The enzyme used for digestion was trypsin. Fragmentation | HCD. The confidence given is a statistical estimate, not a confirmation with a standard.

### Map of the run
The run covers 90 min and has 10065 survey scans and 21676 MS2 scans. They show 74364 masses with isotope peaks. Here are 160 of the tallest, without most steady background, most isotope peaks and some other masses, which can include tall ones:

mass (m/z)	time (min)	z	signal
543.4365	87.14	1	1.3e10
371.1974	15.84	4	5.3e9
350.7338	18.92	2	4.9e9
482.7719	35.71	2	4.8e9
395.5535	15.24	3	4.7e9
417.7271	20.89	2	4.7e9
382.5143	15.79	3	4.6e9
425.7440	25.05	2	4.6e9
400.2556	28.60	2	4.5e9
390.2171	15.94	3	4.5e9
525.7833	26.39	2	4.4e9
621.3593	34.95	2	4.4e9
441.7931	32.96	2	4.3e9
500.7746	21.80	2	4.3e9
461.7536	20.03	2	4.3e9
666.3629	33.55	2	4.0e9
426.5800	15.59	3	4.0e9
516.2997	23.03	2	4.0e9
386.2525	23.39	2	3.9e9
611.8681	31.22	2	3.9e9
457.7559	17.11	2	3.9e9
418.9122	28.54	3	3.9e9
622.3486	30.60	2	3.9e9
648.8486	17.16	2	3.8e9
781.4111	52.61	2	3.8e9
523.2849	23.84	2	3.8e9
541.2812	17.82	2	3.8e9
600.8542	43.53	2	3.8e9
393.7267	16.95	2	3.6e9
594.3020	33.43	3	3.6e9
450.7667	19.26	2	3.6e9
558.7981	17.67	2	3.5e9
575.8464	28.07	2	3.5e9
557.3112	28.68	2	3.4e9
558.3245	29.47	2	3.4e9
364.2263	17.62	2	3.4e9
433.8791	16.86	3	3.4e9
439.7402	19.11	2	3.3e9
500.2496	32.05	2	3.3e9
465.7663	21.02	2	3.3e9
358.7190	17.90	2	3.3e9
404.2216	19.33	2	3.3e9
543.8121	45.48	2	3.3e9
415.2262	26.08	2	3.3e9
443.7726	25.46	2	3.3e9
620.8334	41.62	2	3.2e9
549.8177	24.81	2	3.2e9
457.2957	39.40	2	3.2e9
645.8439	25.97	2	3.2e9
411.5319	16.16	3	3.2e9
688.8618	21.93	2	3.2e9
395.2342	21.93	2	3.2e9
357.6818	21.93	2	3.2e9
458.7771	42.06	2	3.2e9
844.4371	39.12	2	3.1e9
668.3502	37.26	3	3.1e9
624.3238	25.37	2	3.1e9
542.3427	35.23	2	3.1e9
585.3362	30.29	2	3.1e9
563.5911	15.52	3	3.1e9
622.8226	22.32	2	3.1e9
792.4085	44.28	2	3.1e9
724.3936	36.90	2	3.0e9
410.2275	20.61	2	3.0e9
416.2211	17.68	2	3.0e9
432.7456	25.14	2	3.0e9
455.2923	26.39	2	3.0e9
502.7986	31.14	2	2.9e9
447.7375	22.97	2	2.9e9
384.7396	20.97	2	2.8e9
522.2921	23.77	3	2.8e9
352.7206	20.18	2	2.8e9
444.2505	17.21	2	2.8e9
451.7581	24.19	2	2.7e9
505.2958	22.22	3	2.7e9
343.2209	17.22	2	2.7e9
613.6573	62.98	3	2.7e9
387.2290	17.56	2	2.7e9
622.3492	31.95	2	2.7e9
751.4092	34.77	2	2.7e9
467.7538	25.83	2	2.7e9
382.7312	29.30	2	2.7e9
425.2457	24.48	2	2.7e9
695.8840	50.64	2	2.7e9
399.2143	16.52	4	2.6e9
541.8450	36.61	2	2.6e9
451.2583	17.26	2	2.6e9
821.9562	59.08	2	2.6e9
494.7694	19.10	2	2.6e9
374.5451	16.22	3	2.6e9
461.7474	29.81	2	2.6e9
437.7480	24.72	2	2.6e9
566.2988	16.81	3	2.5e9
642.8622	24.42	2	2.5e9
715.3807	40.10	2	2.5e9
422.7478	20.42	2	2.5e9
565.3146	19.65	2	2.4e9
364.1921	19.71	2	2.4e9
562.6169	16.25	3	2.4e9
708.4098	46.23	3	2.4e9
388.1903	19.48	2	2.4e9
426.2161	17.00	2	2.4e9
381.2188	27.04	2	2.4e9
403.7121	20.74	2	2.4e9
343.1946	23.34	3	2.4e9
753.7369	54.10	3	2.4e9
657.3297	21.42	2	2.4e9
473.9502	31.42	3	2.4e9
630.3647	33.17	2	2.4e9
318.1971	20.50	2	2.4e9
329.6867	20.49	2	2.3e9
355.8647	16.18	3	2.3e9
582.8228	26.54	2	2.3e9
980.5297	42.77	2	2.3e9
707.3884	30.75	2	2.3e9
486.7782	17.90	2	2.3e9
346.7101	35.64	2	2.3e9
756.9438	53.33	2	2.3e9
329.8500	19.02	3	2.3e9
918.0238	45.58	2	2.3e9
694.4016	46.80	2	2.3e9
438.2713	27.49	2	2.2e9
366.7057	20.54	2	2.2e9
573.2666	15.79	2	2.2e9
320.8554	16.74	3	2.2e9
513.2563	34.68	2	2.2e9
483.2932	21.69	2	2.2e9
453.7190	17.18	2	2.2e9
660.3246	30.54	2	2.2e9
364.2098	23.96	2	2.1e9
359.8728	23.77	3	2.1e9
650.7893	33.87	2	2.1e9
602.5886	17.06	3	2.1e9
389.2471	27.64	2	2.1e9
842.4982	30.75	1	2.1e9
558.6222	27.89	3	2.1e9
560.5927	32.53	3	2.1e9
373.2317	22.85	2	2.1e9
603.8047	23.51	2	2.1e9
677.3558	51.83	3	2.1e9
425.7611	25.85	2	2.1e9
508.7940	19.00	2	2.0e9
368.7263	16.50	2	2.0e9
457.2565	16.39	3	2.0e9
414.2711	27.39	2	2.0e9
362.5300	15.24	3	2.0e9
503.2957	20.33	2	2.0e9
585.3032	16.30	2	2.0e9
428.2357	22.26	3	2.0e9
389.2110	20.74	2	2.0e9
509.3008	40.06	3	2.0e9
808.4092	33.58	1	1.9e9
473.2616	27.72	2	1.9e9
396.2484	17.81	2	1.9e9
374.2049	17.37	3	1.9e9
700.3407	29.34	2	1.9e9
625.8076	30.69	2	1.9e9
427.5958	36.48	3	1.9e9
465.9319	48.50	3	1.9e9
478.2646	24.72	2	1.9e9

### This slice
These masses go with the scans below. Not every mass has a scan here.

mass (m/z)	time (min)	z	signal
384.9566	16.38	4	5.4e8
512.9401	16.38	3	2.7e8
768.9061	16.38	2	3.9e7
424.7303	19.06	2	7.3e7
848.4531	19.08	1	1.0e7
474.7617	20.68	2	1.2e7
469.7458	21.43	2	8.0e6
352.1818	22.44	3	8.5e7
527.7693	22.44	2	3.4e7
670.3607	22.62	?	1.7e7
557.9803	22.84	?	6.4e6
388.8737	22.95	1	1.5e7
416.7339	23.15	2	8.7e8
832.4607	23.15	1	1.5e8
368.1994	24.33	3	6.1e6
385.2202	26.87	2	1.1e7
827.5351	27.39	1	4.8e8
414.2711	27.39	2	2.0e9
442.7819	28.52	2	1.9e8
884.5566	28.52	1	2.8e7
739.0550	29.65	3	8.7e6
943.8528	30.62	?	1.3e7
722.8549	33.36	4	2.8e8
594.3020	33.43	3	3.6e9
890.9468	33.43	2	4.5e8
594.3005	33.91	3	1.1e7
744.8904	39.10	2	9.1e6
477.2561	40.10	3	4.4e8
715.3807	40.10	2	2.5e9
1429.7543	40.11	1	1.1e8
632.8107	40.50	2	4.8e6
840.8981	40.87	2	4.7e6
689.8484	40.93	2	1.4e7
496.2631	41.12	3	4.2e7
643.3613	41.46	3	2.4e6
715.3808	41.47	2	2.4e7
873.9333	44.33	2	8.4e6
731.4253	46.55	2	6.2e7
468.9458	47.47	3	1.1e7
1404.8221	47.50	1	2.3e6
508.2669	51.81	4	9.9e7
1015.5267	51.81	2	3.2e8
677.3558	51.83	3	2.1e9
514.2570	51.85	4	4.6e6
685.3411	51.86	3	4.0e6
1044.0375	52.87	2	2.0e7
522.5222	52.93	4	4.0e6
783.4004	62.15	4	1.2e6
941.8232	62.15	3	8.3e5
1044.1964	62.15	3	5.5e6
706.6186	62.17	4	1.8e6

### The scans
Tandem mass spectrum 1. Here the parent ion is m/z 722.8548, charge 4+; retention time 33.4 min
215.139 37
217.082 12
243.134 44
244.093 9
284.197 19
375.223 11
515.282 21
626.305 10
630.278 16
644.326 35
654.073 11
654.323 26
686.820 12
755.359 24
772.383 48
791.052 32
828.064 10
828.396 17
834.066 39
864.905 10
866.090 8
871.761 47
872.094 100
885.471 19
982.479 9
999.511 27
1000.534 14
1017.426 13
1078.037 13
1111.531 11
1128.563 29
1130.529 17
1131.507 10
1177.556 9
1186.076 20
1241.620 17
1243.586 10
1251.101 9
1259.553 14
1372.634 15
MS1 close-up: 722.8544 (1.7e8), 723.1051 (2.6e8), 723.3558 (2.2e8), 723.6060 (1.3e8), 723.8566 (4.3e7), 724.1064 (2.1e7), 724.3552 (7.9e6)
Candidate peptides: no peptide assigned

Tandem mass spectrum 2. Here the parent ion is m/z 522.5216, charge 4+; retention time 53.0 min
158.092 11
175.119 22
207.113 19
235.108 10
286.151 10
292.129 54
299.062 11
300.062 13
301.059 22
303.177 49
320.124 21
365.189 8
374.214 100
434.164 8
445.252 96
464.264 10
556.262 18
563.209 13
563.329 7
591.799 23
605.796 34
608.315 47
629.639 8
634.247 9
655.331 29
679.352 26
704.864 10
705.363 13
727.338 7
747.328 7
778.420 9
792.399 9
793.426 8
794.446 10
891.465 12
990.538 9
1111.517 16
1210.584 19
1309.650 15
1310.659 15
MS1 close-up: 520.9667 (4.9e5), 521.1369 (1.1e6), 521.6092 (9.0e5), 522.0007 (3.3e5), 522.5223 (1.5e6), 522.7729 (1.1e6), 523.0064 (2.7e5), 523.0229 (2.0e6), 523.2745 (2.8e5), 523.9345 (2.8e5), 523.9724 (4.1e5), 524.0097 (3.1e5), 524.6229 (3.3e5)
Candidate peptides:
1) [Carbamidomethyl]-DFNEALVHQVVVAYAAGAR (confidence 50%)
2) D[Carbamidomethyl]FNEALVHQVVVAYAAGAR (confidence 20%)
3) another sequence or form (confidence 30%)
Annotated peaks for the first candidate: 158.092 (y1-NH3), 175.119 (y1), 207.113 (int(AY-CO)), 235.108 (int(AY)), 286.151 (y3-NH3), 292.129 (a2), 303.177 (y3), 320.124 (b2), 374.214 (y4), 434.164 (b3), 445.252 (y5), 464.264 (int(VHQV)), 556.262 (b9^2+), 563.209 (b4), 605.796 (b10^2+), 608.315 (y6), 634.247 (b5), 655.331 (b11^2+), 679.352 (y7), 704.864 (b12^2+), 705.363 (b12^2+ 13C), 747.328 (b6), 778.420 (y8), 1111.517 (b9), 1210.584 (b10), 1309.650 (b11), 1310.659 (b11 13C)

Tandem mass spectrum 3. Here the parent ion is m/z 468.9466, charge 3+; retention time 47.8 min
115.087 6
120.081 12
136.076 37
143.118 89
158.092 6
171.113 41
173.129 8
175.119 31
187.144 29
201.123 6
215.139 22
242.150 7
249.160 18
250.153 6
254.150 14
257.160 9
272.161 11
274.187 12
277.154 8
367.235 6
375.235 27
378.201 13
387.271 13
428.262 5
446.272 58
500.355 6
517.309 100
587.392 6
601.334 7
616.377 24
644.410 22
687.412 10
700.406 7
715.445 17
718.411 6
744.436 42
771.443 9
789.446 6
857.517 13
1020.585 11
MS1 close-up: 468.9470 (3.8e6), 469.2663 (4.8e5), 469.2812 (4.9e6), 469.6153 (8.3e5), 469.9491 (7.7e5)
Candidate peptides:
1) AVTLYLGAVAATVR (confidence 99%)
Annotated peaks: 136.076 (immonium Y), 143.118 (a2), 158.092 (y1-NH3), 171.113 (b2), 173.129 (int(VT-CO)), 175.119 (y1), 187.144 (int(TL-CO)), 201.123 (int(VT)), 215.139 (int(TL)), 242.150 (int(LGA)), 249.160 (int(LY-CO)), 250.153 (y5-H2O^2+), 254.150 (b3-H2O), 257.160 (y2-NH3), 272.161 (b3), 274.187 (y2), 277.154 (int(LY)), 367.235 (b4-H2O), 375.235 (y3), 378.201 (int(TLY)), 428.262 (y4-H2O), 446.272 (y4), 517.309 (y5), 616.377 (y6), 687.412 (y7), 700.406 (b7-H2O), 718.411 (b7), 744.436 (y8), 771.443 (b8-H2O), 789.446 (b8), 857.517 (y9), 1020.585 (y10)

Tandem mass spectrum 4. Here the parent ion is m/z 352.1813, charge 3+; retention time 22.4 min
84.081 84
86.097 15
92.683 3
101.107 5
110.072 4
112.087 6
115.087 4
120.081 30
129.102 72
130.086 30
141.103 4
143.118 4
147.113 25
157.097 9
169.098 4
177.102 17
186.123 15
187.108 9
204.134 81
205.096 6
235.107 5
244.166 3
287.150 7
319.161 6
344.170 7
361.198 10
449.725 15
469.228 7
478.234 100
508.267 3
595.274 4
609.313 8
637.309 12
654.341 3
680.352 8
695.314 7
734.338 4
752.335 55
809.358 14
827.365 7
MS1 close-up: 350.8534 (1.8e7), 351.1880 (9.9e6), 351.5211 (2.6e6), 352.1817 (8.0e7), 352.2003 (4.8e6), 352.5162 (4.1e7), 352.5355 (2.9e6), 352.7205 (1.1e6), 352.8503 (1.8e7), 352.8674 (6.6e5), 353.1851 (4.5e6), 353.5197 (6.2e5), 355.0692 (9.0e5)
Candidate peptides:
1) VGFRFEDGK (confidence 99%)
Annotated peaks: 84.081 (immonium K-NH3), 101.107 (immonium K), 112.087 (immonium R-NH3), 120.081 (immonium F), 129.102 (a2), 130.086 (y1-NH3), 147.113 (y1), 157.097 (b2), 177.102 (int(GF-CO)), 186.123 (y2-H2O), 187.108 (y2-NH3), 204.134 (y2), 205.096 (int(GF)), 319.161 (y3), 361.198 (int(GFR)), 449.725 (y7^2+), 469.228 (y8-H2O^2+), 478.234 (y8^2+), 508.267 (int(GFRF)), 595.274 (y5)

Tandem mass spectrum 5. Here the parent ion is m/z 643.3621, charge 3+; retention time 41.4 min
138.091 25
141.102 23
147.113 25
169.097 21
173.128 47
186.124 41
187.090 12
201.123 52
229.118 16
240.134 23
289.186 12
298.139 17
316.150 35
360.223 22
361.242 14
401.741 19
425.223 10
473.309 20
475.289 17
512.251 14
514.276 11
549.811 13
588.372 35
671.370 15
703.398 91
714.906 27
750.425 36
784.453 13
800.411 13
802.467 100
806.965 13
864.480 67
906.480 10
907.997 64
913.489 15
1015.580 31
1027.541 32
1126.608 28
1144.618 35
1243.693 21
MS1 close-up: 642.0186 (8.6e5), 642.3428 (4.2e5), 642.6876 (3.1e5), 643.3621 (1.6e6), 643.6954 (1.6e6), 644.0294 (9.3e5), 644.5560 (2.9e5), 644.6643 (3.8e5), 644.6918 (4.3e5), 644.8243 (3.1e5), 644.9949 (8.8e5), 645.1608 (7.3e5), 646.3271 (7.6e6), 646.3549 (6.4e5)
Candidate peptides:
1) LSDLAK[Carbamidomethyl]VEGGVVDLNTLK (confidence 90%)
Annotated peaks: 147.113 (y1), 173.128 (a2), 201.123 (b2), 229.118 (int(DL)), 298.139 (b3-H2O), 316.150 (b3), 361.242 (y3), 401.741 (y7^2+), 475.289 (y4), 514.276 (b10^2+), 588.372 (y5), 703.398 (y6), 714.906 (y13^2+), 750.425 (y14^2+), 784.453 (b7), 802.467 (y7), 806.965 (y15^2+), 864.480 (y16^2+), 907.997 (y17^2+), 1015.580 (y10), 1027.541 (b10), 1126.608 (b11), 1144.618 (y11), 1243.693 (y12)

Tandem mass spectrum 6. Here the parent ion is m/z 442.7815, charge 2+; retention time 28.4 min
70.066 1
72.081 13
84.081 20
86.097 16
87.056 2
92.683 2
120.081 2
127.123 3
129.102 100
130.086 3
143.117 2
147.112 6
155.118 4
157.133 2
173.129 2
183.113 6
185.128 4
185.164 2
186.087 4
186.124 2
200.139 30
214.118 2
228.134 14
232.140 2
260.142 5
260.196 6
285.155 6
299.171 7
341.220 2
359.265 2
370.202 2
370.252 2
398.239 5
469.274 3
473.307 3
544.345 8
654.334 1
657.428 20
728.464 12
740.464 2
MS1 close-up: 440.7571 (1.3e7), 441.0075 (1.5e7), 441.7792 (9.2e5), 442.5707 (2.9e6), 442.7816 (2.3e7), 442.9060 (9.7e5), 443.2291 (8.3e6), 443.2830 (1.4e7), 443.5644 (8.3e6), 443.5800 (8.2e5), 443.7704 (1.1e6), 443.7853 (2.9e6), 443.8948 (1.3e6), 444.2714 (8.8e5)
Candidate peptides:
1) [Carbamidomethyl]-VAIANVLK (confidence 85%)
2) another sequence or form (confidence 15%)
Annotated peaks: 72.081 (immonium V), 84.081 (immonium K-NH3), 86.097 (immonium L/I), 87.056 (immonium N), 129.102 (a1), 130.086 (y1-NH3), 147.112 (y1), 157.133 (int(AI-CO)), 185.128 (int(AI)), 186.087 (int(AN)), 186.124 (int(NV-CO)), 200.139 (a2), 214.118 (int(NV)), 228.134 (b2), 260.196 (y2), 285.155 (int(ANV)), 299.171 (int(IAN)), 341.220 (b3), 359.265 (y3), 398.239 (int(IANV)), 473.307 (y4), 544.345 (y5), 657.428 (y6), 728.464 (y7)

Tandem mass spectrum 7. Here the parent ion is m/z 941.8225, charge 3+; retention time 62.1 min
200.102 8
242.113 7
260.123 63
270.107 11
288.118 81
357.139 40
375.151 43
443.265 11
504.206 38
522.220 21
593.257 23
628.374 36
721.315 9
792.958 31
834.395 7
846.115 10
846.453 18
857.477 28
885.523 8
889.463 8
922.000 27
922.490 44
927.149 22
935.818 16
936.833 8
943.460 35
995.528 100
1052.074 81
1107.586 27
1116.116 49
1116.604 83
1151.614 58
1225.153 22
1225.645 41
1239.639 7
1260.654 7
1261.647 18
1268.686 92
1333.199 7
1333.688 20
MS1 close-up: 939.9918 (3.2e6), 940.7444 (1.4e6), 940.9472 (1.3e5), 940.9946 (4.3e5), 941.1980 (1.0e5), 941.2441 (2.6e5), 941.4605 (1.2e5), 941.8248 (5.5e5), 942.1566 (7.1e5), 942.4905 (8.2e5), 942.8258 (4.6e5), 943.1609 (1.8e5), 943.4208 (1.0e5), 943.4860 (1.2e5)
Candidate peptides:
1) [Carbamidomethyl]-TESFAQLFEESLKEIETRPGSIVR (confidence 85%)
2) another sequence or form (confidence 15%)
Annotated peaks: 200.102 (int(AQ)), 242.113 (int(PGS)), 260.123 (a2), 270.107 (b2-H2O), 288.118 (b2), 357.139 (b3-H2O), 375.151 (b3), 443.265 (y8^2+), 504.206 (b4-H2O), 522.220 (b4), 593.257 (b5), 628.374 (y6), 721.315 (b6), 792.958 (y14^2+), 834.395 (b7), 846.115 (y22^3+), 846.453 (y22^3+ 13C), 857.477 (y15^2+), 885.523 (y8), 922.000 (y16^2+), 935.818 (p-H2O^3+), 995.528 (y17^2+), 1052.074 (y18^2+), 1107.586 (y19-NH3^2+), 1116.116 (y19^2+), 1151.614 (y20^2+), 1225.153 (y21^2+), 1225.645 (y21^2+ 13C), 1268.686 (y22^2+), 1333.199 (y23^2+)

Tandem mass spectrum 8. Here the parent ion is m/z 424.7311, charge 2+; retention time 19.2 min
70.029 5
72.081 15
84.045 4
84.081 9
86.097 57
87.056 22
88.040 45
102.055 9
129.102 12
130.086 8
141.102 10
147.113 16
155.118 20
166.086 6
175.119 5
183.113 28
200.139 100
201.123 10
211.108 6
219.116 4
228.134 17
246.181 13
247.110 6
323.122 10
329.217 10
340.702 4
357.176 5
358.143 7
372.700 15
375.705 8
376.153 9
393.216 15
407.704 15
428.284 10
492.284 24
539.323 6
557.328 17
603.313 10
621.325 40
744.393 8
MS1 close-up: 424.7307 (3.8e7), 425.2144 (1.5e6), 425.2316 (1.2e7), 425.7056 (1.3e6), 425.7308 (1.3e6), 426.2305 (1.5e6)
Candidate peptides:
1) NLEVM[Oxidation]VK (confidence 99%)
Annotated peaks: 72.081 (immonium V), 84.045 (immonium E-H2O), 84.081 (immonium K-NH3), 86.097 (immonium L/I), 87.056 (a1), 102.055 (immonium E), 129.102 (y1-H2O), 130.086 (y1-NH3), 147.113 (y1), 200.139 (a2), 211.108 (b2-NH3), 219.116 (int(VM[Oxidation]-CO)), 228.134 (b2), 246.181 (y2), 247.110 (int(VM[Oxidation])), 329.217 (y3-CH4SO), 357.176 (b3), 358.143 (int(EVM[Oxidation]-H2O)), 376.153 (int(EVM[Oxidation])), 393.216 (y3), 428.284 (y4-CH4SO), 492.284 (y4), 557.328 (y5-CH4SO), 603.313 (y5-H2O), 621.325 (y5)

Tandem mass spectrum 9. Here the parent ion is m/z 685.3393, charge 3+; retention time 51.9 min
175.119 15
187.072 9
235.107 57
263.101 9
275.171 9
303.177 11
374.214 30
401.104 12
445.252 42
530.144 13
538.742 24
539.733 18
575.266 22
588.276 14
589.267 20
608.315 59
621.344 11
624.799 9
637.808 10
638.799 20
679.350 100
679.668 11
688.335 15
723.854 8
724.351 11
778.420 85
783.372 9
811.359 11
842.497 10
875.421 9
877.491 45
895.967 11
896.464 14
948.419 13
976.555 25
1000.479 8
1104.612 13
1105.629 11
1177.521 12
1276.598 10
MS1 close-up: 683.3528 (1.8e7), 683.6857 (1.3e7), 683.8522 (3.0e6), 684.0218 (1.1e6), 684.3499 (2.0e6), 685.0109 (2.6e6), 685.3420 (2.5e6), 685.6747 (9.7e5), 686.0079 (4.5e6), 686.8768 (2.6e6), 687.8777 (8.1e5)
Candidate peptides:
1) DFNEALVHQVVVAYAAGAR plus an aluminium ion in place of three protons (+23.958 Da), site not determined (confidence 90%)
Annotated peaks: 175.119 (y1), 235.107 (a2), 263.101 (b2), 303.177 (y3), 374.214 (y4), 445.252 (y5), 530.144 (b4), 539.733 (b9^2+), 589.267 (b10^2+), 608.315 (y6), 621.344 (y12^2+), 638.799 (b11^2+), 679.350 (y7), 679.668 (p-NH3^3+), 688.335 (b12^2+), 723.854 (b13^2+), 724.351 (b13^2+ 13C), 778.420 (y8), 877.491 (y9), 896.464 (y17^2+), 976.555 (y10), 1104.612 (y11), 1177.521 (b10), 1276.598 (b11)

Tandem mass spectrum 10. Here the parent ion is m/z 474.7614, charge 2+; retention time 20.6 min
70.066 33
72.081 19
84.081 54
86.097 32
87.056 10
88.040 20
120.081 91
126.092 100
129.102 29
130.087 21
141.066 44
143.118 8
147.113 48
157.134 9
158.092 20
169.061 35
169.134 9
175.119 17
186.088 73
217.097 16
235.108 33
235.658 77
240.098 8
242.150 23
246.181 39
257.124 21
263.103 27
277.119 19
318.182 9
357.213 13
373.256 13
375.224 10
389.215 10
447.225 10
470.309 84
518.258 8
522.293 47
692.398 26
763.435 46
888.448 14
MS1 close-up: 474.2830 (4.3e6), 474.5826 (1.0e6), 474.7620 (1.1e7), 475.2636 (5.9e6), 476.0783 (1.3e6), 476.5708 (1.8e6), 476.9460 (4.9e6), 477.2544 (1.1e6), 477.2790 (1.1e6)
Candidate peptides:
1) ANAK[Acetyl]FEVK (confidence 90%)
Annotated peaks: 72.081 (immonium V), 84.081 (immonium K-NH3), 87.056 (immonium N), 120.081 (immonium F), 126.092 (immonium K(ac)-NH3), 129.102 (y1-H2O), 130.087 (y1-NH3), 143.118 (immonium K(ac)), 147.113 (y1), 158.092 (a2), 169.061 (b2-NH3), 186.088 (b2), 240.098 (b3-NH3), 242.150 (int(AK[Acetyl])), 246.181 (y2), 257.124 (b3), 277.119 (int(FE)), 318.182 (int(K[Acetyl]F)), 357.213 (y3-H2O), 375.224 (y3), 447.225 (int(K[Acetyl]FE)), 518.258 (int(AK[Acetyl]FE)), 522.293 (y4), 692.398 (y5), 763.435 (y6)

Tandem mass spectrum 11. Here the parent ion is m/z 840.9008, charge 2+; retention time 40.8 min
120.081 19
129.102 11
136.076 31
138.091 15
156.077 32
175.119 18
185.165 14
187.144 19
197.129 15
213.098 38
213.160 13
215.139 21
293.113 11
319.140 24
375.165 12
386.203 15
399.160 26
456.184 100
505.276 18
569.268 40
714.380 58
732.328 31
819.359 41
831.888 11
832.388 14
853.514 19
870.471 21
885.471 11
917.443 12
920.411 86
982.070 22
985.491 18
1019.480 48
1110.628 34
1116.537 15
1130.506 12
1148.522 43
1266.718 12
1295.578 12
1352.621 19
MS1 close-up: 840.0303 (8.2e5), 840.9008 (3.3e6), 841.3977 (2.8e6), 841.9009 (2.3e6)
Candidate peptides:
1) LTNGFEVTSYIGGEGH (confidence 99%)
Annotated peaks: 120.081 (immonium F), 136.076 (immonium Y), 156.077 (y1), 187.144 (a2), 197.129 (b2-H2O), 213.098 (y2), 215.139 (b2), 319.140 (int(NGF)), 386.203 (b4), 399.160 (y4), 456.184 (y5), 569.268 (y6), 732.328 (y7), 819.359 (y8), 831.888 (p-H2O^2+), 832.388 (p-NH3^2+), 920.411 (y9), 1019.480 (y10), 1130.506 (y11-H2O), 1148.522 (y11), 1352.621 (y13)

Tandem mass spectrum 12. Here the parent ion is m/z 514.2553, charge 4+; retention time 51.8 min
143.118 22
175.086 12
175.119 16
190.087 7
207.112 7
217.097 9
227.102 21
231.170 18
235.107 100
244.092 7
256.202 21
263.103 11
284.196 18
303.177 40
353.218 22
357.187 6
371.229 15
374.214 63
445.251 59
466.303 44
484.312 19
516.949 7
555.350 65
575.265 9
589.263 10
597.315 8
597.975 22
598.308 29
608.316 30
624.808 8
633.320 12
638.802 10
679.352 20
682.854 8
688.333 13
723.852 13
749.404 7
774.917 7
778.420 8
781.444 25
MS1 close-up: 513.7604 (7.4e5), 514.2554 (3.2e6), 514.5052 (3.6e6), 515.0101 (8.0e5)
The same neutral mass and time as scan 9, whose b12^2+, b13^2+, y3, y4, y5, y6, y7 and y8 recur. So this is probably the same peptide, though this scan can't settle it alone.
Candidate peptides: none found

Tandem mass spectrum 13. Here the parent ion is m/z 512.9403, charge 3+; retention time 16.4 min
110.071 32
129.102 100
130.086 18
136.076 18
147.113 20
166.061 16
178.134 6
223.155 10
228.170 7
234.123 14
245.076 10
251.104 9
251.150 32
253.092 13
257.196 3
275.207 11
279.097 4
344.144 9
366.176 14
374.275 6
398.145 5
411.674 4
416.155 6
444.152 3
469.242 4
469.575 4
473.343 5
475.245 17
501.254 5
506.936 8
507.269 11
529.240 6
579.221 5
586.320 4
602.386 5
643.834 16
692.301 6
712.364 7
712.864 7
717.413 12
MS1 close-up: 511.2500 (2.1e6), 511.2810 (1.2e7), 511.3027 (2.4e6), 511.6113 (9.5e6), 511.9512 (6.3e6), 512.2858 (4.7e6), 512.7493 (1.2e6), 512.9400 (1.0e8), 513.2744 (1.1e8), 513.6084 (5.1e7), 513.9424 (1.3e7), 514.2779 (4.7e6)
Candidate peptides:
1) LHDYYKDEVVKK (confidence 99%)
Annotated peaks: 110.071 (immonium H), 129.102 (y1-H2O), 130.086 (y1-NH3), 136.076 (immonium Y), 147.113 (y1), 223.155 (a2), 228.170 (int(VK)), 245.076 (int(DE)), 251.104 (int(DY-CO)), 251.150 (b2), 253.092 (int(HD)), 257.196 (y2-H2O), 275.207 (y2), 279.097 (int(DY)), 344.144 (int(DEV)), 366.176 (b3), 374.275 (y3), 416.155 (int(HDY)), 473.343 (y4), 475.245 (y11^3+), 506.936 (p-H2O^3+), 507.269 (p-H2O^3+ 13C), 529.240 (b4), 579.221 (int(HDYY)), 586.320 (y9^2+), 602.386 (y5), 643.834 (y10^2+), 692.301 (b5), 712.364 (y11^2+), 712.864 (y11^2+ 13C), 717.413 (y6)

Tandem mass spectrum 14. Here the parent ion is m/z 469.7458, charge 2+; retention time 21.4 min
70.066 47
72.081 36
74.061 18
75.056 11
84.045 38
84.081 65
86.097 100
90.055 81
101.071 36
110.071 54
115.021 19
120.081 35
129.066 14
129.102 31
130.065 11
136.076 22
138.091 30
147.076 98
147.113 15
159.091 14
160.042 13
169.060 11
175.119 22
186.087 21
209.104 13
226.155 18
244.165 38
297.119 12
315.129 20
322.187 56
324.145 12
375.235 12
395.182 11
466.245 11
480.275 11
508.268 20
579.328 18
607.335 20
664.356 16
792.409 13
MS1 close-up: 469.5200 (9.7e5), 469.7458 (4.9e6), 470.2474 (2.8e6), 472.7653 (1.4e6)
Candidate peptides:
1) IAHWVGQGA (confidence 99%)
Annotated peaks: 72.081 (immonium V), 84.045 (immonium Q-NH3), 86.097 (immonium L/I), 90.055 (y1), 101.071 (immonium Q), 110.071 (immonium H), 129.066 (y2-H2O), 147.076 (y2), 159.091 (immonium W), 186.087 (int(GQ)), 209.104 (int(AH)), 315.129 (y4-NH3), 322.187 (b3), 324.145 (int(HW)), 395.182 (int(AHW)), 480.275 (a4), 508.268 (b4), 607.335 (b5), 664.356 (b6), 792.409 (b7)

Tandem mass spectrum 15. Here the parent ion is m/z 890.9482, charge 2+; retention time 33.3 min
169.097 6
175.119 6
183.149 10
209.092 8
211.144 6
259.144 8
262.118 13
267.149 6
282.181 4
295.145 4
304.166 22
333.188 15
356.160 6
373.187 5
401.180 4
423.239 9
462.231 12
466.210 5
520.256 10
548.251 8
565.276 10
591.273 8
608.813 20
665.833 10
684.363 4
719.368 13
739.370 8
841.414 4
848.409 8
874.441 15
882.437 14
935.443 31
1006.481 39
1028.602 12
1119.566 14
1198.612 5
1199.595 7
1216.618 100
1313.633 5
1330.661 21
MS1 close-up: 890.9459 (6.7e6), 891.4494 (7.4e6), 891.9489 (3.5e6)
Candidate peptides:
1) VGFFNPIASEKEEGTR (confidence 99%)
Annotated peaks: 175.119 (y1), 183.149 (int(PI-CO)), 211.144 (int(PI)), 259.144 (y2-NH3), 262.118 (int(FN)), 267.149 (int(FF-CO)), 282.181 (int(PIA)), 295.145 (int(FF)), 304.166 (b3), 333.188 (y3), 462.231 (y4), 466.210 (int(GFFN)), 548.251 (b5-NH3), 565.276 (b5), 591.273 (y5), 608.813 (y11^2+), 665.833 (y12^2+), 719.368 (y6), 739.370 (y13^2+), 841.414 (y15^2+), 848.409 (y7), 882.437 (p-NH3^2+), 935.443 (y8), 1006.481 (y9), 1119.566 (y10), 1198.612 (y11-H2O), 1199.595 (y11-NH3), 1216.618 (y11), 1313.633 (y12-NH3), 1330.661 (y12)

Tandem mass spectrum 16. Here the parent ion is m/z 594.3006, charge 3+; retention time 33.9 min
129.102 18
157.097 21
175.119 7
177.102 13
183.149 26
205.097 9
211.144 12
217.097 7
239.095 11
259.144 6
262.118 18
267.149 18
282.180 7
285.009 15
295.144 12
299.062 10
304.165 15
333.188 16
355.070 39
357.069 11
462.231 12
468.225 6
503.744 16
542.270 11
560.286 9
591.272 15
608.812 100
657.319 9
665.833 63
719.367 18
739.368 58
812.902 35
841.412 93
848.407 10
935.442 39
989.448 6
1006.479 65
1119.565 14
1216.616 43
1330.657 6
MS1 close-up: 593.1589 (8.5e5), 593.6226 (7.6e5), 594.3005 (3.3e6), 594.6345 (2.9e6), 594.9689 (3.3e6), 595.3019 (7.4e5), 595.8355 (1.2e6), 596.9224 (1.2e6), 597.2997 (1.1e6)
The same neutral mass as scan 15, at another charge. Shared peaks include scan 15's y9, y10, y11, y11^2+, y12, y12^2+, y13^2+ and y15^2+.
Candidate peptides:
1) VGFFNPIASEKEEGTR (confidence 99%)
Annotated peaks: 129.102 (a2), 157.097 (b2), 175.119 (y1), 177.102 (int(GF-CO)), 183.149 (int(PI-CO)), 205.097 (int(GF)), 211.144 (int(PI)), 262.118 (int(FN)), 267.149 (int(FF-CO)), 282.180 (int(PIA)), 295.144 (int(FF)), 304.165 (b3), 333.188 (y3), 462.231 (y4), 468.225 (y8^2+), 503.744 (y9^2+), 542.270 (y14^3+), 560.286 (y10^2+), 591.272 (y5), 608.812 (y11^2+), 657.319 (y12-NH3^2+), 665.833 (y12^2+), 719.367 (y6), 739.368 (y13^2+), 812.902 (y14^2+), 841.412 (y15^2+), 848.407 (y7), 935.442 (y8), 989.448 (y9-NH3), 1006.479 (y9), 1119.565 (y10), 1216.616 (y11), 1330.657 (y12)

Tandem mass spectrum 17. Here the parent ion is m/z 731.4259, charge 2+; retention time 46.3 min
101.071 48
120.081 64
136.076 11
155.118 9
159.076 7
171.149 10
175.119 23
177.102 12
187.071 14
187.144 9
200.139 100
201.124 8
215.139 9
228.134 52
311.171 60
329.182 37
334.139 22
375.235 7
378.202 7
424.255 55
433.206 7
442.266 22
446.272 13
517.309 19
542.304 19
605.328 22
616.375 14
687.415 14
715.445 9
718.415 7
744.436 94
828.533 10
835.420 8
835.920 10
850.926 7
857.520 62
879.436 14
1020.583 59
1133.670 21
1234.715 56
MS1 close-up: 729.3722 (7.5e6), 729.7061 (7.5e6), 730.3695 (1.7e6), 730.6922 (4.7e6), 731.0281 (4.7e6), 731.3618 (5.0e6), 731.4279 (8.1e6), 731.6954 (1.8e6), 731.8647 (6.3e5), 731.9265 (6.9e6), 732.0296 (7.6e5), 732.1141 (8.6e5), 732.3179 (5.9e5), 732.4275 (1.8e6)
Relative to scan 3, this peptide measures about 57.02 Da heavier. The peaks in common include scan 3's y3, y4, y5, y6, y7, y8, y9 and y10. Shifted by that mass: that scan's b2 to 228.134, b3 to 329.182.
Candidate peptides:
1) [Carbamidomethyl]-AVTLYLGAVAATVR (confidence 70%)
2) another sequence or form (confidence 30%)
Annotated peaks: 101.071 (a1), 136.076 (immonium Y), 175.119 (y1), 187.144 (int(TL-CO)), 200.139 (a2), 201.124 (int(VT)), 215.139 (int(TL)), 228.134 (b2), 311.171 (b3-H2O), 329.182 (b3), 375.235 (y3), 378.202 (int(TLY)), 424.255 (b4-H2O), 442.266 (b4), 446.272 (y4), 517.309 (y5), 605.328 (b5), 616.375 (y6), 687.415 (y7), 718.415 (b6), 744.436 (y8), 857.520 (y9), 1020.583 (y10), 1133.670 (y11), 1234.715 (y12)

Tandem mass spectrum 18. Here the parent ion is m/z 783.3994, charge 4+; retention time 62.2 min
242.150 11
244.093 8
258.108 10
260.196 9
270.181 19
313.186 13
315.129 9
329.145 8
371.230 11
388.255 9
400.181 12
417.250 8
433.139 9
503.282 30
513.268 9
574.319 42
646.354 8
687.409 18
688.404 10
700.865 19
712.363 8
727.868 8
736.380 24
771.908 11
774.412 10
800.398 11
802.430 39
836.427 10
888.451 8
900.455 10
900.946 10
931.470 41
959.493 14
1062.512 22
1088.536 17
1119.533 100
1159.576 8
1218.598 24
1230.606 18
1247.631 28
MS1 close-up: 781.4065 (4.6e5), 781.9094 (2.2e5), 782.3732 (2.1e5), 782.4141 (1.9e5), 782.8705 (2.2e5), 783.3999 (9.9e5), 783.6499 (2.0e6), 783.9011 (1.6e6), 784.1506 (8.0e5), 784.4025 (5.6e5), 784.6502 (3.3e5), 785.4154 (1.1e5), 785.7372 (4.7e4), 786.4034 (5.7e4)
Candidate peptides:
1) VAVFTQGANAEAAK[Acetyl]AAGAELVGMEDLADQIK (confidence 90%)
Annotated peaks: 242.150 (int(AK[Acetyl])), 244.093 (int(DQ)), 258.108 (int(GAE)), 260.196 (y2), 270.181 (b3), 313.186 (int(AAK[Acetyl])), 315.129 (int(NAE)), 329.145 (int(AGAE)), 371.230 (y3-NH3), 388.255 (y3), 417.250 (b4), 433.139 (int(GMED)), 503.282 (y4), 574.319 (y5), 646.354 (b6), 687.409 (y6), 700.865 (b14^2+), 727.868 (b15-NH3^2+), 736.380 (b15^2+), 774.412 (b8), 802.430 (y7), 888.451 (b9), 900.455 (b19^2+), 931.470 (y8), 959.493 (b10), 1062.512 (y9), 1088.536 (b11), 1119.533 (y10), 1159.576 (b12), 1218.598 (y11), 1230.606 (b13)

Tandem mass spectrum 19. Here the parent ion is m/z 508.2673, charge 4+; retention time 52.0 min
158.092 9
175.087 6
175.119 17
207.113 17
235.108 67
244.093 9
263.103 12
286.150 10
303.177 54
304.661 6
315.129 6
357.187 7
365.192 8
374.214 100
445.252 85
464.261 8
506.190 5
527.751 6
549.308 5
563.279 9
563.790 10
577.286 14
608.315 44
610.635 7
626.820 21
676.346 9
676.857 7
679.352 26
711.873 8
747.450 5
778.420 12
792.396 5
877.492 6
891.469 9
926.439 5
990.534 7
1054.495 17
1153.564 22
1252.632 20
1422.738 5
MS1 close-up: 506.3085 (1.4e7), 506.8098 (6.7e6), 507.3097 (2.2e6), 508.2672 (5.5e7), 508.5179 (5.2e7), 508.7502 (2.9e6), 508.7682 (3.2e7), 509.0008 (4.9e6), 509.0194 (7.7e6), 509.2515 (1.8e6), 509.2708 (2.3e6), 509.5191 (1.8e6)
Compared with scan 9, the neutral mass is about 23.96 Da lighter. The peaks in common include that scan's y1, y3, y4, y5, y6, y7, y8 and y9. Moved by the same mass, divided by the ion's charge: that scan's b4 to 506.190, b9^2+ to 527.751, b10 to 1153.564, b10^2+ to 577.286, b11 to 1252.632.
Candidate peptides:
1) DFNEALVHQVVVAYAAGAR (confidence 99%)
Annotated peaks: 158.092 (y1-NH3), 175.119 (y1), 235.108 (a2), 244.093 (int(NE)), 263.103 (b2), 286.150 (y3-NH3), 303.177 (y3), 304.661 (y6^2+), 315.129 (int(NEA)), 357.187 (y4-NH3), 365.192 (int(VHQ)), 374.214 (y4), 445.252 (y5), 464.261 (int(VHQV)), 506.190 (b4), 527.751 (b9^2+), 577.286 (b10^2+), 608.315 (y6), 626.820 (b11^2+), 679.352 (y7), 711.873 (b13^2+), 778.420 (y8), 877.492 (y9), 926.439 (b8), 1054.495 (b9), 1153.564 (b10), 1252.632 (b11), 1422.738 (b13)

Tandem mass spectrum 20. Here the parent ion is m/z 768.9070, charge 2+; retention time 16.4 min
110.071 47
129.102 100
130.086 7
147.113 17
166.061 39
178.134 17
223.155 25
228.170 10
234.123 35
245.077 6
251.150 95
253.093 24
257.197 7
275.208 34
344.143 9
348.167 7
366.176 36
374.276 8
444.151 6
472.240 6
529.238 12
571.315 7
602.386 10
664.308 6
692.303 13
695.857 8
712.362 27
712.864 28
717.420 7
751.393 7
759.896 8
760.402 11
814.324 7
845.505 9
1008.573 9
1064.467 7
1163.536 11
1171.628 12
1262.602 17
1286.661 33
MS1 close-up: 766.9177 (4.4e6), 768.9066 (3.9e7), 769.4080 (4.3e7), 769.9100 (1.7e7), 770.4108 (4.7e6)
The same neutral mass as scan 13, at another charge and at about the same time. The peaks in common include that scan's b4, b5, y1, y2, y3, y5, y6 and y11^2+.
Candidate peptides:
1) LHDYYKDEVVKK (confidence 99%)
Annotated peaks: 110.071 (immonium H), 129.102 (y1-H2O), 130.086 (y1-NH3), 147.113 (y1), 223.155 (a2), 228.170 (int(VK)), 245.077 (int(DE)), 251.150 (b2), 253.093 (int(HD)), 257.197 (y2-H2O), 275.208 (y2), 344.143 (int(DEV)), 348.167 (b3-H2O), 366.176 (b3), 374.276 (y3), 472.240 (int(KDEV)), 529.238 (b4), 602.386 (y5), 664.308 (a5), 692.303 (b5), 695.857 (b11^2+), 712.362 (y11^2+), 712.864 (y11^2+ 13C), 717.420 (y6), 759.896 (p-H2O^2+), 760.402 (p-H2O^2+ 13C), 845.505 (y7), 1008.573 (y8), 1064.467 (b8), 1163.536 (b9), 1171.628 (y9), 1262.602 (b10), 1286.661 (y10)

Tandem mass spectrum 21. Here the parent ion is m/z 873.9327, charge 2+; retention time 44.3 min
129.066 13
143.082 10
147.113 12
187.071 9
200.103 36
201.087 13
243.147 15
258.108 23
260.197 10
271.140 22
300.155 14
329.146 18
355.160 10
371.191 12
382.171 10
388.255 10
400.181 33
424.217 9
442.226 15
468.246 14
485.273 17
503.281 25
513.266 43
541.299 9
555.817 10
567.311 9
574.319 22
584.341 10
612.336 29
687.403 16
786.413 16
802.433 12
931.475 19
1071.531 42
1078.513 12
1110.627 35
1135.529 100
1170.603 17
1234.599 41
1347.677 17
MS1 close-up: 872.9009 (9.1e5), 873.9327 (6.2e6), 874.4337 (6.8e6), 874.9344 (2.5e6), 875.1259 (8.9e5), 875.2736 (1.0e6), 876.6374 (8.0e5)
Compared with scan 18, this peptide measures about 1383.72 Da lighter. Shared peaks include that scan's y2, y3, y4, y5, y6, y7 and y8.
Candidate peptides:
1) AAGAELVGM[Oxidation]EDLADQIK (confidence 99%)
Annotated peaks: 129.066 (int(AG)), 143.082 (b2), 147.113 (y1), 187.071 (int(AD)), 200.103 (b3), 201.087 (int(AE)), 243.147 (a4), 258.108 (int(GAE)), 260.197 (y2), 271.140 (b4), 300.155 (int(DLA)), 329.146 (int(AGAE)), 371.191 (int(GAEL)), 382.171 (b5-H2O), 388.255 (y3), 400.181 (b5), 485.273 (y4-H2O), 503.281 (y4), 513.266 (b6), 574.319 (y5), 584.341 (a7), 612.336 (b7), 687.403 (y6), 802.433 (y7), 931.475 (y8), 1071.531 (y10-CH4SO), 1078.513 (y9), 1135.529 (y10), 1170.603 (y11-CH4SO), 1234.599 (y11), 1347.677 (y12)

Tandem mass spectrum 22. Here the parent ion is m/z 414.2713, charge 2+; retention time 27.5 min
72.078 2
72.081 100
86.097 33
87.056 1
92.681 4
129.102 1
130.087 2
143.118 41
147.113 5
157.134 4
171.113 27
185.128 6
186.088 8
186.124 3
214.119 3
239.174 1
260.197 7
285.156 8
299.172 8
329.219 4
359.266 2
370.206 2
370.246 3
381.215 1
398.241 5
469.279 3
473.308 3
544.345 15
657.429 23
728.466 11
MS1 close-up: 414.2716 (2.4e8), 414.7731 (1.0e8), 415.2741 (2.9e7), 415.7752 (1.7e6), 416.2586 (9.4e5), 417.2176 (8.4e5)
Against scan 6, the neutral mass is about 57.02 Da lighter. Shared peaks include scan 6's y1, y2, y3, y4, y5, y6 and y7. Moved by the same mass: that scan's b2 to 171.113.
Candidate peptides:
1) VAIANVLK (confidence 99%)
Annotated peaks: 72.081 (immonium V), 86.097 (immonium L/I), 87.056 (immonium N), 129.102 (y1-H2O), 130.087 (y1-NH3), 143.118 (a2), 147.113 (y1), 157.134 (int(AI-CO)), 171.113 (b2), 185.128 (int(AI)), 186.088 (int(AN)), 186.124 (int(NV-CO)), 214.119 (int(NV)), 260.197 (y2), 285.156 (int(ANV)), 299.172 (int(IAN)), 329.219 (y6^2+), 359.266 (y3), 370.206 (int(AIAN)), 398.241 (int(IANV)), 469.279 (b5), 473.308 (y4), 544.345 (y5), 657.429 (y6), 728.466 (y7)

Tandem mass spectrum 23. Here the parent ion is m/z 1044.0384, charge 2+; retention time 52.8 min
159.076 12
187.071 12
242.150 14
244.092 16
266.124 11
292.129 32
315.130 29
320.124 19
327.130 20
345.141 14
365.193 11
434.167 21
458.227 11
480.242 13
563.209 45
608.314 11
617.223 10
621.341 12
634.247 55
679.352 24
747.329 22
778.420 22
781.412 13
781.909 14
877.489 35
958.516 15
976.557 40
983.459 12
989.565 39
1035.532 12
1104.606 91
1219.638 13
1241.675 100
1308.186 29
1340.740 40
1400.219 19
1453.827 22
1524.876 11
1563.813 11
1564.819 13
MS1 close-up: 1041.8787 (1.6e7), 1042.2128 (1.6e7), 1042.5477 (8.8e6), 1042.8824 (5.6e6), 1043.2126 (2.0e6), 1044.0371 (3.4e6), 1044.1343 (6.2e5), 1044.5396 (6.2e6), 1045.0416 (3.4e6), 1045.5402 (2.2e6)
Against scan 19, the neutral mass is about 57.02 Da heavier. The peaks in common include scan 19's y6, y7, y8 and y9. Moved by the same mass: scan 19's b2 to 320.124, b4 to 563.209, b8 to 983.459.
Candidate peptides:
1) [Carbamidomethyl]-DFNEALVHQVVVAYAAGAR (confidence 55%)
2) D[Carbamidomethyl]FNEALVHQVVVAYAAGAR (confidence 15%)
3) another sequence or form (confidence 30%)
Annotated peaks for the first candidate: 244.092 (int(NE)), 266.124 (int(HQ)), 292.129 (a2), 315.130 (int(NEA)), 320.124 (b2), 365.193 (int(VHQ)), 434.167 (b3), 563.209 (b4), 608.314 (y6), 617.223 (b5-NH3), 621.341 (y12^2+), 634.247 (b5), 679.352 (y7), 747.329 (b6), 778.420 (y8), 877.489 (y9), 976.557 (y10), 983.459 (b8), 1035.532 (p-NH3^2+), 1104.606 (y11), 1241.675 (y12), 1340.740 (y13), 1453.827 (y14), 1524.876 (y15)

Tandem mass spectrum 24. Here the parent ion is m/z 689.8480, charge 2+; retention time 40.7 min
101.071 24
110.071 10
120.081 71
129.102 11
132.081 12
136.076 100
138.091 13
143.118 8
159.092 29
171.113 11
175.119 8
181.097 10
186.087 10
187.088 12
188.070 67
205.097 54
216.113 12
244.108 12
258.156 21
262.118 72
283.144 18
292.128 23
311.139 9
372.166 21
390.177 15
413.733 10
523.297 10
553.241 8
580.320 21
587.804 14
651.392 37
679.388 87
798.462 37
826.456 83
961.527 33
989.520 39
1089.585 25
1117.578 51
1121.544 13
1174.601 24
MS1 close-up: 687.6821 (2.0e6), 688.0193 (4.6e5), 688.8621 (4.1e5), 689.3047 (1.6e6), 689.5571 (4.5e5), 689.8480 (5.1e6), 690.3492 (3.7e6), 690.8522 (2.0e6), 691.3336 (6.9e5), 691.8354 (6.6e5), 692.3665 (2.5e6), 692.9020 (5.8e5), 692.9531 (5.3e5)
Candidate peptides:
1) RTPPAGVFYQGW (confidence 99%)
Annotated peaks: 101.071 (immonium Q), 120.081 (immonium F), 136.076 (immonium Y), 159.092 (immonium W), 186.087 (int(QG)), 187.088 (y1-H2O), 205.097 (y1), 244.108 (y2-H2O), 258.156 (b2), 262.118 (y2), 283.144 (int(FY-CO)), 292.128 (int(YQ)), 311.139 (int(FY)), 372.166 (y3-H2O), 390.177 (y3), 413.733 (b8^2+), 523.297 (b5), 553.241 (y4), 580.320 (b6), 587.804 (b11^2+), 651.392 (a7), 679.388 (b7), 798.462 (a8), 826.456 (b8), 961.527 (a9), 989.520 (b9), 1089.585 (a10), 1117.578 (b10), 1121.544 (y10), 1174.601 (b11)

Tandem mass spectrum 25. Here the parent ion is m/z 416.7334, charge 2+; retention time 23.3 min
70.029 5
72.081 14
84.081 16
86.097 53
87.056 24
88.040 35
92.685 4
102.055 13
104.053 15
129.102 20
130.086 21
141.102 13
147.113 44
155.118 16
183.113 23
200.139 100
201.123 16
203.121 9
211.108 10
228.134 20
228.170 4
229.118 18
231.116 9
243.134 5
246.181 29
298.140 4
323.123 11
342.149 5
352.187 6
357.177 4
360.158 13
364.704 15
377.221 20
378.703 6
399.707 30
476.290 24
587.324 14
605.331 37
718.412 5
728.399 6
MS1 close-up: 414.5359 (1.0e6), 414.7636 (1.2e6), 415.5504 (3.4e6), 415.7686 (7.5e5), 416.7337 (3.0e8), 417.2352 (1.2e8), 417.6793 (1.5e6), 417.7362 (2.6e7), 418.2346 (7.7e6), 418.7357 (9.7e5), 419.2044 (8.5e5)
Relative to scan 8, this peptide measures about 16.00 Da lighter. Shared peaks include scan 8's b2, b3, y1 and y2. Shifted by that mass: that scan's y3 to 377.221, y4 to 476.290, y5 to 605.331.
Candidate peptides:
1) NLEVMVK (confidence 99%)
Annotated peaks: 72.081 (immonium V), 84.081 (immonium K-NH3), 86.097 (immonium L/I), 87.056 (a1), 102.055 (immonium E), 104.053 (immonium M), 129.102 (y1-H2O), 130.086 (y1-NH3), 147.113 (y1), 200.139 (a2), 201.123 (int(EV-CO)), 203.121 (int(VM-CO)), 211.108 (b2-NH3), 228.134 (b2), 228.170 (y2-H2O), 229.118 (int(EV)), 231.116 (int(VM)), 243.134 (int(LE)), 246.181 (y2), 342.149 (int(EVM-H2O)), 357.177 (b3), 360.158 (int(EVM)), 377.221 (y3), 476.290 (y4), 587.324 (y5-H2O), 605.331 (y5), 718.412 (y6)

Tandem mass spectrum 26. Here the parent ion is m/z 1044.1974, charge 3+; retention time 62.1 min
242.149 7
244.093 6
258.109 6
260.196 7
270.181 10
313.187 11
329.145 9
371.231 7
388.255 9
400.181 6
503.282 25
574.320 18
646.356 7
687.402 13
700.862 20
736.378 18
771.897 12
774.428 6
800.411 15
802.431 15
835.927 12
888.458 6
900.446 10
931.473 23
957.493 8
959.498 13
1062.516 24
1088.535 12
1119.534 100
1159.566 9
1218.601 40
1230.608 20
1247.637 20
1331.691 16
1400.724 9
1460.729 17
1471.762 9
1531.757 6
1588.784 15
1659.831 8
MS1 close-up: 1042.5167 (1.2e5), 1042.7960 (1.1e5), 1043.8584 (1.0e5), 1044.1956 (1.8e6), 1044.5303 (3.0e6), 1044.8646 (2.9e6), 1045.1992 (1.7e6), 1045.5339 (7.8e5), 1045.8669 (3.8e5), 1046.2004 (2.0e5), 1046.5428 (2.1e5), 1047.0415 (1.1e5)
Same neutral mass as scan 18, at another charge and at about the same time. The peaks in common include that scan's y4, y5, y6, y7, y8, y9, y10 and y11.
Candidate peptides:
1) VAVFTQGANAEAAK[Acetyl]AAGAELVGMEDLADQIK (confidence 90%)
Annotated peaks: 242.149 (int(AK[Acetyl])), 244.093 (int(DQ)), 258.109 (int(GAE)), 260.196 (y2), 270.181 (b3), 313.187 (int(AAK[Acetyl])), 329.145 (int(AGAE)), 371.231 (y3-NH3), 388.255 (y3), 503.282 (y4), 574.320 (y5), 646.356 (b6), 687.402 (y6), 700.862 (b14^2+), 736.378 (b15^2+), 771.897 (b16^2+), 800.411 (b17^2+), 802.431 (y7), 835.927 (b18^2+), 888.458 (b9), 900.446 (b19^2+), 931.473 (y8), 959.498 (b10), 1062.516 (y9), 1088.535 (b11), 1119.534 (y10), 1159.566 (b12), 1218.601 (y11), 1230.608 (b13), 1331.691 (y12), 1400.724 (b14), 1460.729 (y13), 1471.762 (b15), 1531.757 (y14), 1588.784 (y15), 1659.831 (y16)

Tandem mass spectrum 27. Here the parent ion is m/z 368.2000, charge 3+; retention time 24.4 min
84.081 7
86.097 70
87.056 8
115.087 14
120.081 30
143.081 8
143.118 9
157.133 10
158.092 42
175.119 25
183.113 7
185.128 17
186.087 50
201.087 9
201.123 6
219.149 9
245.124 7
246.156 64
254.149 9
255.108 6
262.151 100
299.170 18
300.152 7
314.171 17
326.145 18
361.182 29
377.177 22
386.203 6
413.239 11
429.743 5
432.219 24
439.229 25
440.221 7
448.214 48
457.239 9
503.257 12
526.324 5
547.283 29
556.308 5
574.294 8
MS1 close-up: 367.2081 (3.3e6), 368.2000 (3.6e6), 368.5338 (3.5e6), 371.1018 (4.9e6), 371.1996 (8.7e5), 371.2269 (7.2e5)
Candidate peptides:
1) [Carbamidomethyl]-GALSAVVADSR (confidence 75%)
2) another sequence or form (confidence 25%)
Annotated peaks: 86.097 (immonium L/I), 87.056 (a1), 157.133 (int(AL-CO)), 158.092 (a2), 175.119 (y1), 183.113 (int(LS-H2O)), 185.128 (int(AL)), 186.087 (b2), 201.123 (int(LS)), 245.124 (y2-NH3), 262.151 (y2), 299.170 (b3), 377.177 (y3), 386.203 (b4), 439.229 (b5-H2O), 448.214 (y4), 457.239 (b5), 547.283 (y5), 556.308 (b6)

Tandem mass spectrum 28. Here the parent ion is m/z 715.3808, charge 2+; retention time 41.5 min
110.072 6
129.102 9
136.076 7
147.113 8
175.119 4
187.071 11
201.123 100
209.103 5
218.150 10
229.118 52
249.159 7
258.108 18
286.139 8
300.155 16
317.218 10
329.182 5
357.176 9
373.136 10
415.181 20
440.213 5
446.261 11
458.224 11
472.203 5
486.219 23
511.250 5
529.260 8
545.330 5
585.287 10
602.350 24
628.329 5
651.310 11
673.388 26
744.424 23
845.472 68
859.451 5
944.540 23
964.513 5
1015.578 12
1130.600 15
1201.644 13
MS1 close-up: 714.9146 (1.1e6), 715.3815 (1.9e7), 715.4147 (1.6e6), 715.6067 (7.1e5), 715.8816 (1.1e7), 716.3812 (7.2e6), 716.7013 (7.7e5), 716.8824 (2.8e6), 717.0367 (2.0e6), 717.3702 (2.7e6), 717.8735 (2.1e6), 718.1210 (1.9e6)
Candidate peptides:
1) DIADAVTAAGVEVAK (confidence 99%)
Annotated peaks: 129.102 (y1-H2O), 147.113 (y1), 187.071 (int(AD)), 201.123 (a2), 218.150 (y2), 229.118 (b2), 258.108 (int(ADA)), 286.139 (int(DAV)), 300.155 (b3), 317.218 (y3), 357.176 (int(ADAV)), 415.181 (b4), 446.261 (y4), 458.224 (a5), 486.219 (b5), 545.330 (y5), 585.287 (b6), 602.350 (y6), 673.388 (y7), 744.424 (y8), 845.472 (y9), 944.540 (y10), 1015.578 (y11), 1130.600 (y12), 1201.644 (y13)

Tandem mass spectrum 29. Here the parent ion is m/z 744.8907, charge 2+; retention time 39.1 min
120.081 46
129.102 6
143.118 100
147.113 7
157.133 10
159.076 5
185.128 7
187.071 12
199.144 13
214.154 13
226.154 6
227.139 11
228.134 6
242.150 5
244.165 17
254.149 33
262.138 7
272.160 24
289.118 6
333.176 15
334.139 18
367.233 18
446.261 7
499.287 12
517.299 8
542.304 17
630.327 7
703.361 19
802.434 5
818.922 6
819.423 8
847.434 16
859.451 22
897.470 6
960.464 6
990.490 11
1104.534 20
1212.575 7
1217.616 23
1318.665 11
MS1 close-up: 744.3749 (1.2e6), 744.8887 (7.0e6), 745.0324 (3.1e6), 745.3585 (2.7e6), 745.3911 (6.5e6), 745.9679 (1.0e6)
Candidate peptides:
1) [Carbamidomethyl]-ITLNMGVGEAIADK (confidence 80%)
2) another sequence or form (confidence 20%)
Annotated peaks: 129.102 (y1-H2O), 143.118 (a1), 147.113 (y1), 157.133 (int(AI-CO)), 159.076 (int(GE-CO)), 185.128 (int(AI)), 187.071 (int(GE)), 228.134 (int(LN)), 244.165 (a2), 254.149 (b2-H2O), 262.138 (y2), 272.160 (b2), 333.176 (y3), 367.233 (b3-H2O), 446.261 (y4), 499.287 (b4), 517.299 (y5), 630.327 (b5), 703.361 (y7), 802.434 (y8), 859.451 (y9), 990.490 (y10), 1104.534 (y11), 1217.616 (y12), 1318.665 (y13)

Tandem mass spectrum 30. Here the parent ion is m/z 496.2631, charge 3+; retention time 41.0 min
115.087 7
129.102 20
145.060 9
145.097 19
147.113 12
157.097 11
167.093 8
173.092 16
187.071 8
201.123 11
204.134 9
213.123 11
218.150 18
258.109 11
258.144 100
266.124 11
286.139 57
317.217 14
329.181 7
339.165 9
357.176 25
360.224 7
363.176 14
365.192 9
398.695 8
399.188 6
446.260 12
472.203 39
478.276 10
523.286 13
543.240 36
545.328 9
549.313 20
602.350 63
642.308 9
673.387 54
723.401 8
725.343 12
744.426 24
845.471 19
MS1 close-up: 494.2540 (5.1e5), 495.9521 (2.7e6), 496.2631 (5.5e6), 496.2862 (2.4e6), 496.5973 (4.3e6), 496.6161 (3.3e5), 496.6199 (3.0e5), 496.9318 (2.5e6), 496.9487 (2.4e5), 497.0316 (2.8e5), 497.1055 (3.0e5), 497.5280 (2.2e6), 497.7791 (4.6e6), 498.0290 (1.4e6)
Compared with scan 28, this peptide measures about 57.02 Da heavier. The peaks in common include scan 28's y2, y3, y4, y5, y6, y7, y8 and y9. Moved by the same mass: that scan's b2 to 286.139, b3 to 357.176, b4 to 472.203, b5 to 543.240, b6 to 642.308.
Candidate peptides:
1) [Carbamidomethyl]-DIADAVTAAGVEVAK (confidence 70%)
2) another sequence or form (confidence 30%)
Annotated peaks: 129.102 (y1-H2O), 145.060 (a1), 145.097 (int(TA-CO)), 147.113 (y1), 157.097 (int(GV)), 173.092 (int(TA)), 187.071 (int(AD)), 201.123 (y2-NH3), 218.150 (y2), 258.109 (int(ADA)), 258.144 (a2), 286.139 (b2), 317.217 (y3), 329.181 (a3), 339.165 (b3-H2O), 357.176 (b3), 446.260 (y4), 472.203 (b4), 543.240 (b5), 545.328 (y5), 602.350 (y6), 642.308 (b6), 673.387 (y7), 725.343 (b7-H2O), 744.426 (y8), 845.471 (y9)

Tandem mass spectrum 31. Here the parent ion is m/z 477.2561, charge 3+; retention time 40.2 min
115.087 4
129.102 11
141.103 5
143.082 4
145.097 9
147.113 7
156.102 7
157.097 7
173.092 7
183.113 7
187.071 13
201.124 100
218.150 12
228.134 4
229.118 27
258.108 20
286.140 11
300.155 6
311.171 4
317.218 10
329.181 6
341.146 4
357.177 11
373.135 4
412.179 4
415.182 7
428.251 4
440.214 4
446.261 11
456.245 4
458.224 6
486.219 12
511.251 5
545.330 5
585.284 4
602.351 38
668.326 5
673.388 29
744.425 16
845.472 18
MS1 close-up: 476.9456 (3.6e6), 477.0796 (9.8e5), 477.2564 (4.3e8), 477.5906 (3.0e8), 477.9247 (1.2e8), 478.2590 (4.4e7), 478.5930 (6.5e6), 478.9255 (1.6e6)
The same neutral mass as scan 28, in a different charge state. The peaks in common include that scan's y2, y3, y4, y5, y6, y7, y8 and y9.
Candidate peptides:
1) DIADAVTAAGVEVAK (confidence 99%)
Annotated peaks: 115.087 (int(AA-CO)), 129.102 (y1-H2O), 143.082 (int(AA)), 145.097 (int(TA-CO)), 147.113 (y1), 157.097 (int(GV)), 173.092 (int(TA)), 187.071 (int(AD)), 201.124 (a2), 218.150 (y2), 228.134 (int(AGV)), 229.118 (b2), 258.108 (int(ADA)), 286.140 (int(DAV)), 300.155 (b3), 317.218 (y3), 357.177 (int(ADAV)), 415.182 (b4), 428.251 (y4-H2O), 446.261 (y4), 458.224 (a5), 486.219 (b5), 545.330 (y5), 585.284 (b6), 602.351 (y6), 668.326 (b7-H2O), 673.388 (y7), 744.425 (y8), 845.472 (y9)

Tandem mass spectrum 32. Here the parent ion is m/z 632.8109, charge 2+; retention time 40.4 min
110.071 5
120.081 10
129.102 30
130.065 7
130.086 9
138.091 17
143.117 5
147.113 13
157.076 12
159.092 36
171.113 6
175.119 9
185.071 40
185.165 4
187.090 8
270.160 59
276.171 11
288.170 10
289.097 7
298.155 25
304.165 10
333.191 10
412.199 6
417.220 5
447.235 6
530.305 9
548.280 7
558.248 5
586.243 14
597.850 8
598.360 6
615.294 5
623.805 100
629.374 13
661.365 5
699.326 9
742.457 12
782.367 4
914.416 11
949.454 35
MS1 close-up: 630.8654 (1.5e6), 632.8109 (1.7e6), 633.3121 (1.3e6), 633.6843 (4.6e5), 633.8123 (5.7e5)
Candidate peptides:
1) [Carbamyl]-WLGGM[Oxidation]LTNWK (confidence 60%)
2) [Carbamyl]-W[Oxidation]LGGMLTNWK (confidence 30%)
Annotated peaks for the first candidate: 129.102 (y1-H2O), 130.086 (y1-NH3), 147.113 (y1), 159.092 (immonium W), 333.191 (y2), 447.235 (y3), 548.280 (y4), 586.243 (b5-H2O), 623.805 (p-H2O^2+), 661.365 (y5), 699.326 (b6-H2O), 914.416 (b8-H2O)

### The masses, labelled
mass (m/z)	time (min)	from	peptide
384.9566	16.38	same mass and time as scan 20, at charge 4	LHDYYKDEVVKK
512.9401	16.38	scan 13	LHDYYKDEVVKK
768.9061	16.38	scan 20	LHDYYKDEVVKK
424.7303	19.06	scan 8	NLEVM[Oxidation]VK
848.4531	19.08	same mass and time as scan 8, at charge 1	NLEVM[Oxidation]VK
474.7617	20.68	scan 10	ANAK[Acetyl]FEVK
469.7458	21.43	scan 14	IAHWVGQGA
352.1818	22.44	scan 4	VGFRFEDGK
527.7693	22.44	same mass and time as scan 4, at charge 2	VGFRFEDGK
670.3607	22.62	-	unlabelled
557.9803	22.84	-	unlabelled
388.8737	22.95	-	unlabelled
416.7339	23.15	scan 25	NLEVMVK
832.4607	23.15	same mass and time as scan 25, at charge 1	NLEVMVK
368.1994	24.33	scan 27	[Carbamidomethyl]-GALSAVVADSR (uncertain)
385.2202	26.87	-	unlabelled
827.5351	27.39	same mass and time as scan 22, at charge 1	VAIANVLK
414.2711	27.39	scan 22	VAIANVLK
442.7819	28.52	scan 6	[Carbamidomethyl]-VAIANVLK
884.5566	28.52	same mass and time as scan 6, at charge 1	[Carbamidomethyl]-VAIANVLK
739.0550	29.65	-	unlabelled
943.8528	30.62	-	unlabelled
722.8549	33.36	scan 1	unlabelled
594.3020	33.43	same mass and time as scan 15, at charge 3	VGFFNPIASEKEEGTR
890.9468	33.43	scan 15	VGFFNPIASEKEEGTR
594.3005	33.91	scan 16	VGFFNPIASEKEEGTR
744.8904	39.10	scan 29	[Carbamidomethyl]-ITLNMGVGEAIADK (uncertain)
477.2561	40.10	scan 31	DIADAVTAAGVEVAK
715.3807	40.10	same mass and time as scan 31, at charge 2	DIADAVTAAGVEVAK
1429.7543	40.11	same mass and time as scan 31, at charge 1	DIADAVTAAGVEVAK
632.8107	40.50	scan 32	[Carbamyl]-WLGGM[Oxidation]LTNWK (site uncertain)
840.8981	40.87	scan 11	LTNGFEVTSYIGGEGH
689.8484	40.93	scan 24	RTPPAGVFYQGW
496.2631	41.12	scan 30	[Carbamidomethyl]-DIADAVTAAGVEVAK (uncertain)
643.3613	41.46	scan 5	LSDLAK[Carbamidomethyl]VEGGVVDLNTLK
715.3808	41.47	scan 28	DIADAVTAAGVEVAK
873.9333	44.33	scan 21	AAGAELVGM[Oxidation]EDLADQIK
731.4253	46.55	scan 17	[Carbamidomethyl]-AVTLYLGAVAATVR (uncertain)
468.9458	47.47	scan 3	AVTLYLGAVAATVR
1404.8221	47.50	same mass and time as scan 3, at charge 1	AVTLYLGAVAATVR
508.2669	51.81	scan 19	DFNEALVHQVVVAYAAGAR
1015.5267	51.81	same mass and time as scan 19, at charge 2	DFNEALVHQVVVAYAAGAR
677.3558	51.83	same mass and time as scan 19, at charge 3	DFNEALVHQVVVAYAAGAR
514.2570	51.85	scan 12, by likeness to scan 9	DFNEALVHQVVVAYAAGAR plus an aluminium ion in place of three protons (+23.958 Da), site not determined
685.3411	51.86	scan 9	DFNEALVHQVVVAYAAGAR plus an aluminium ion in place of three protons (+23.958 Da), site not determined
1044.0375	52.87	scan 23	[Carbamidomethyl]-DFNEALVHQVVVAYAAGAR (uncertain)
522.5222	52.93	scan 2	[Carbamidomethyl]-DFNEALVHQVVVAYAAGAR (uncertain)
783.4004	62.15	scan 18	VAVFTQGANAEAAK[Acetyl]AAGAELVGMEDLADQIK
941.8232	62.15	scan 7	[Carbamidomethyl]-TESFAQLFEESLKEIETRPGSIVR
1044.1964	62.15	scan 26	VAVFTQGANAEAAK[Acetyl]AAGAELVGMEDLADQIK
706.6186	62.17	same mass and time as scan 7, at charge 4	[Carbamidomethyl]-TESFAQLFEESLKEIETRPGSIVR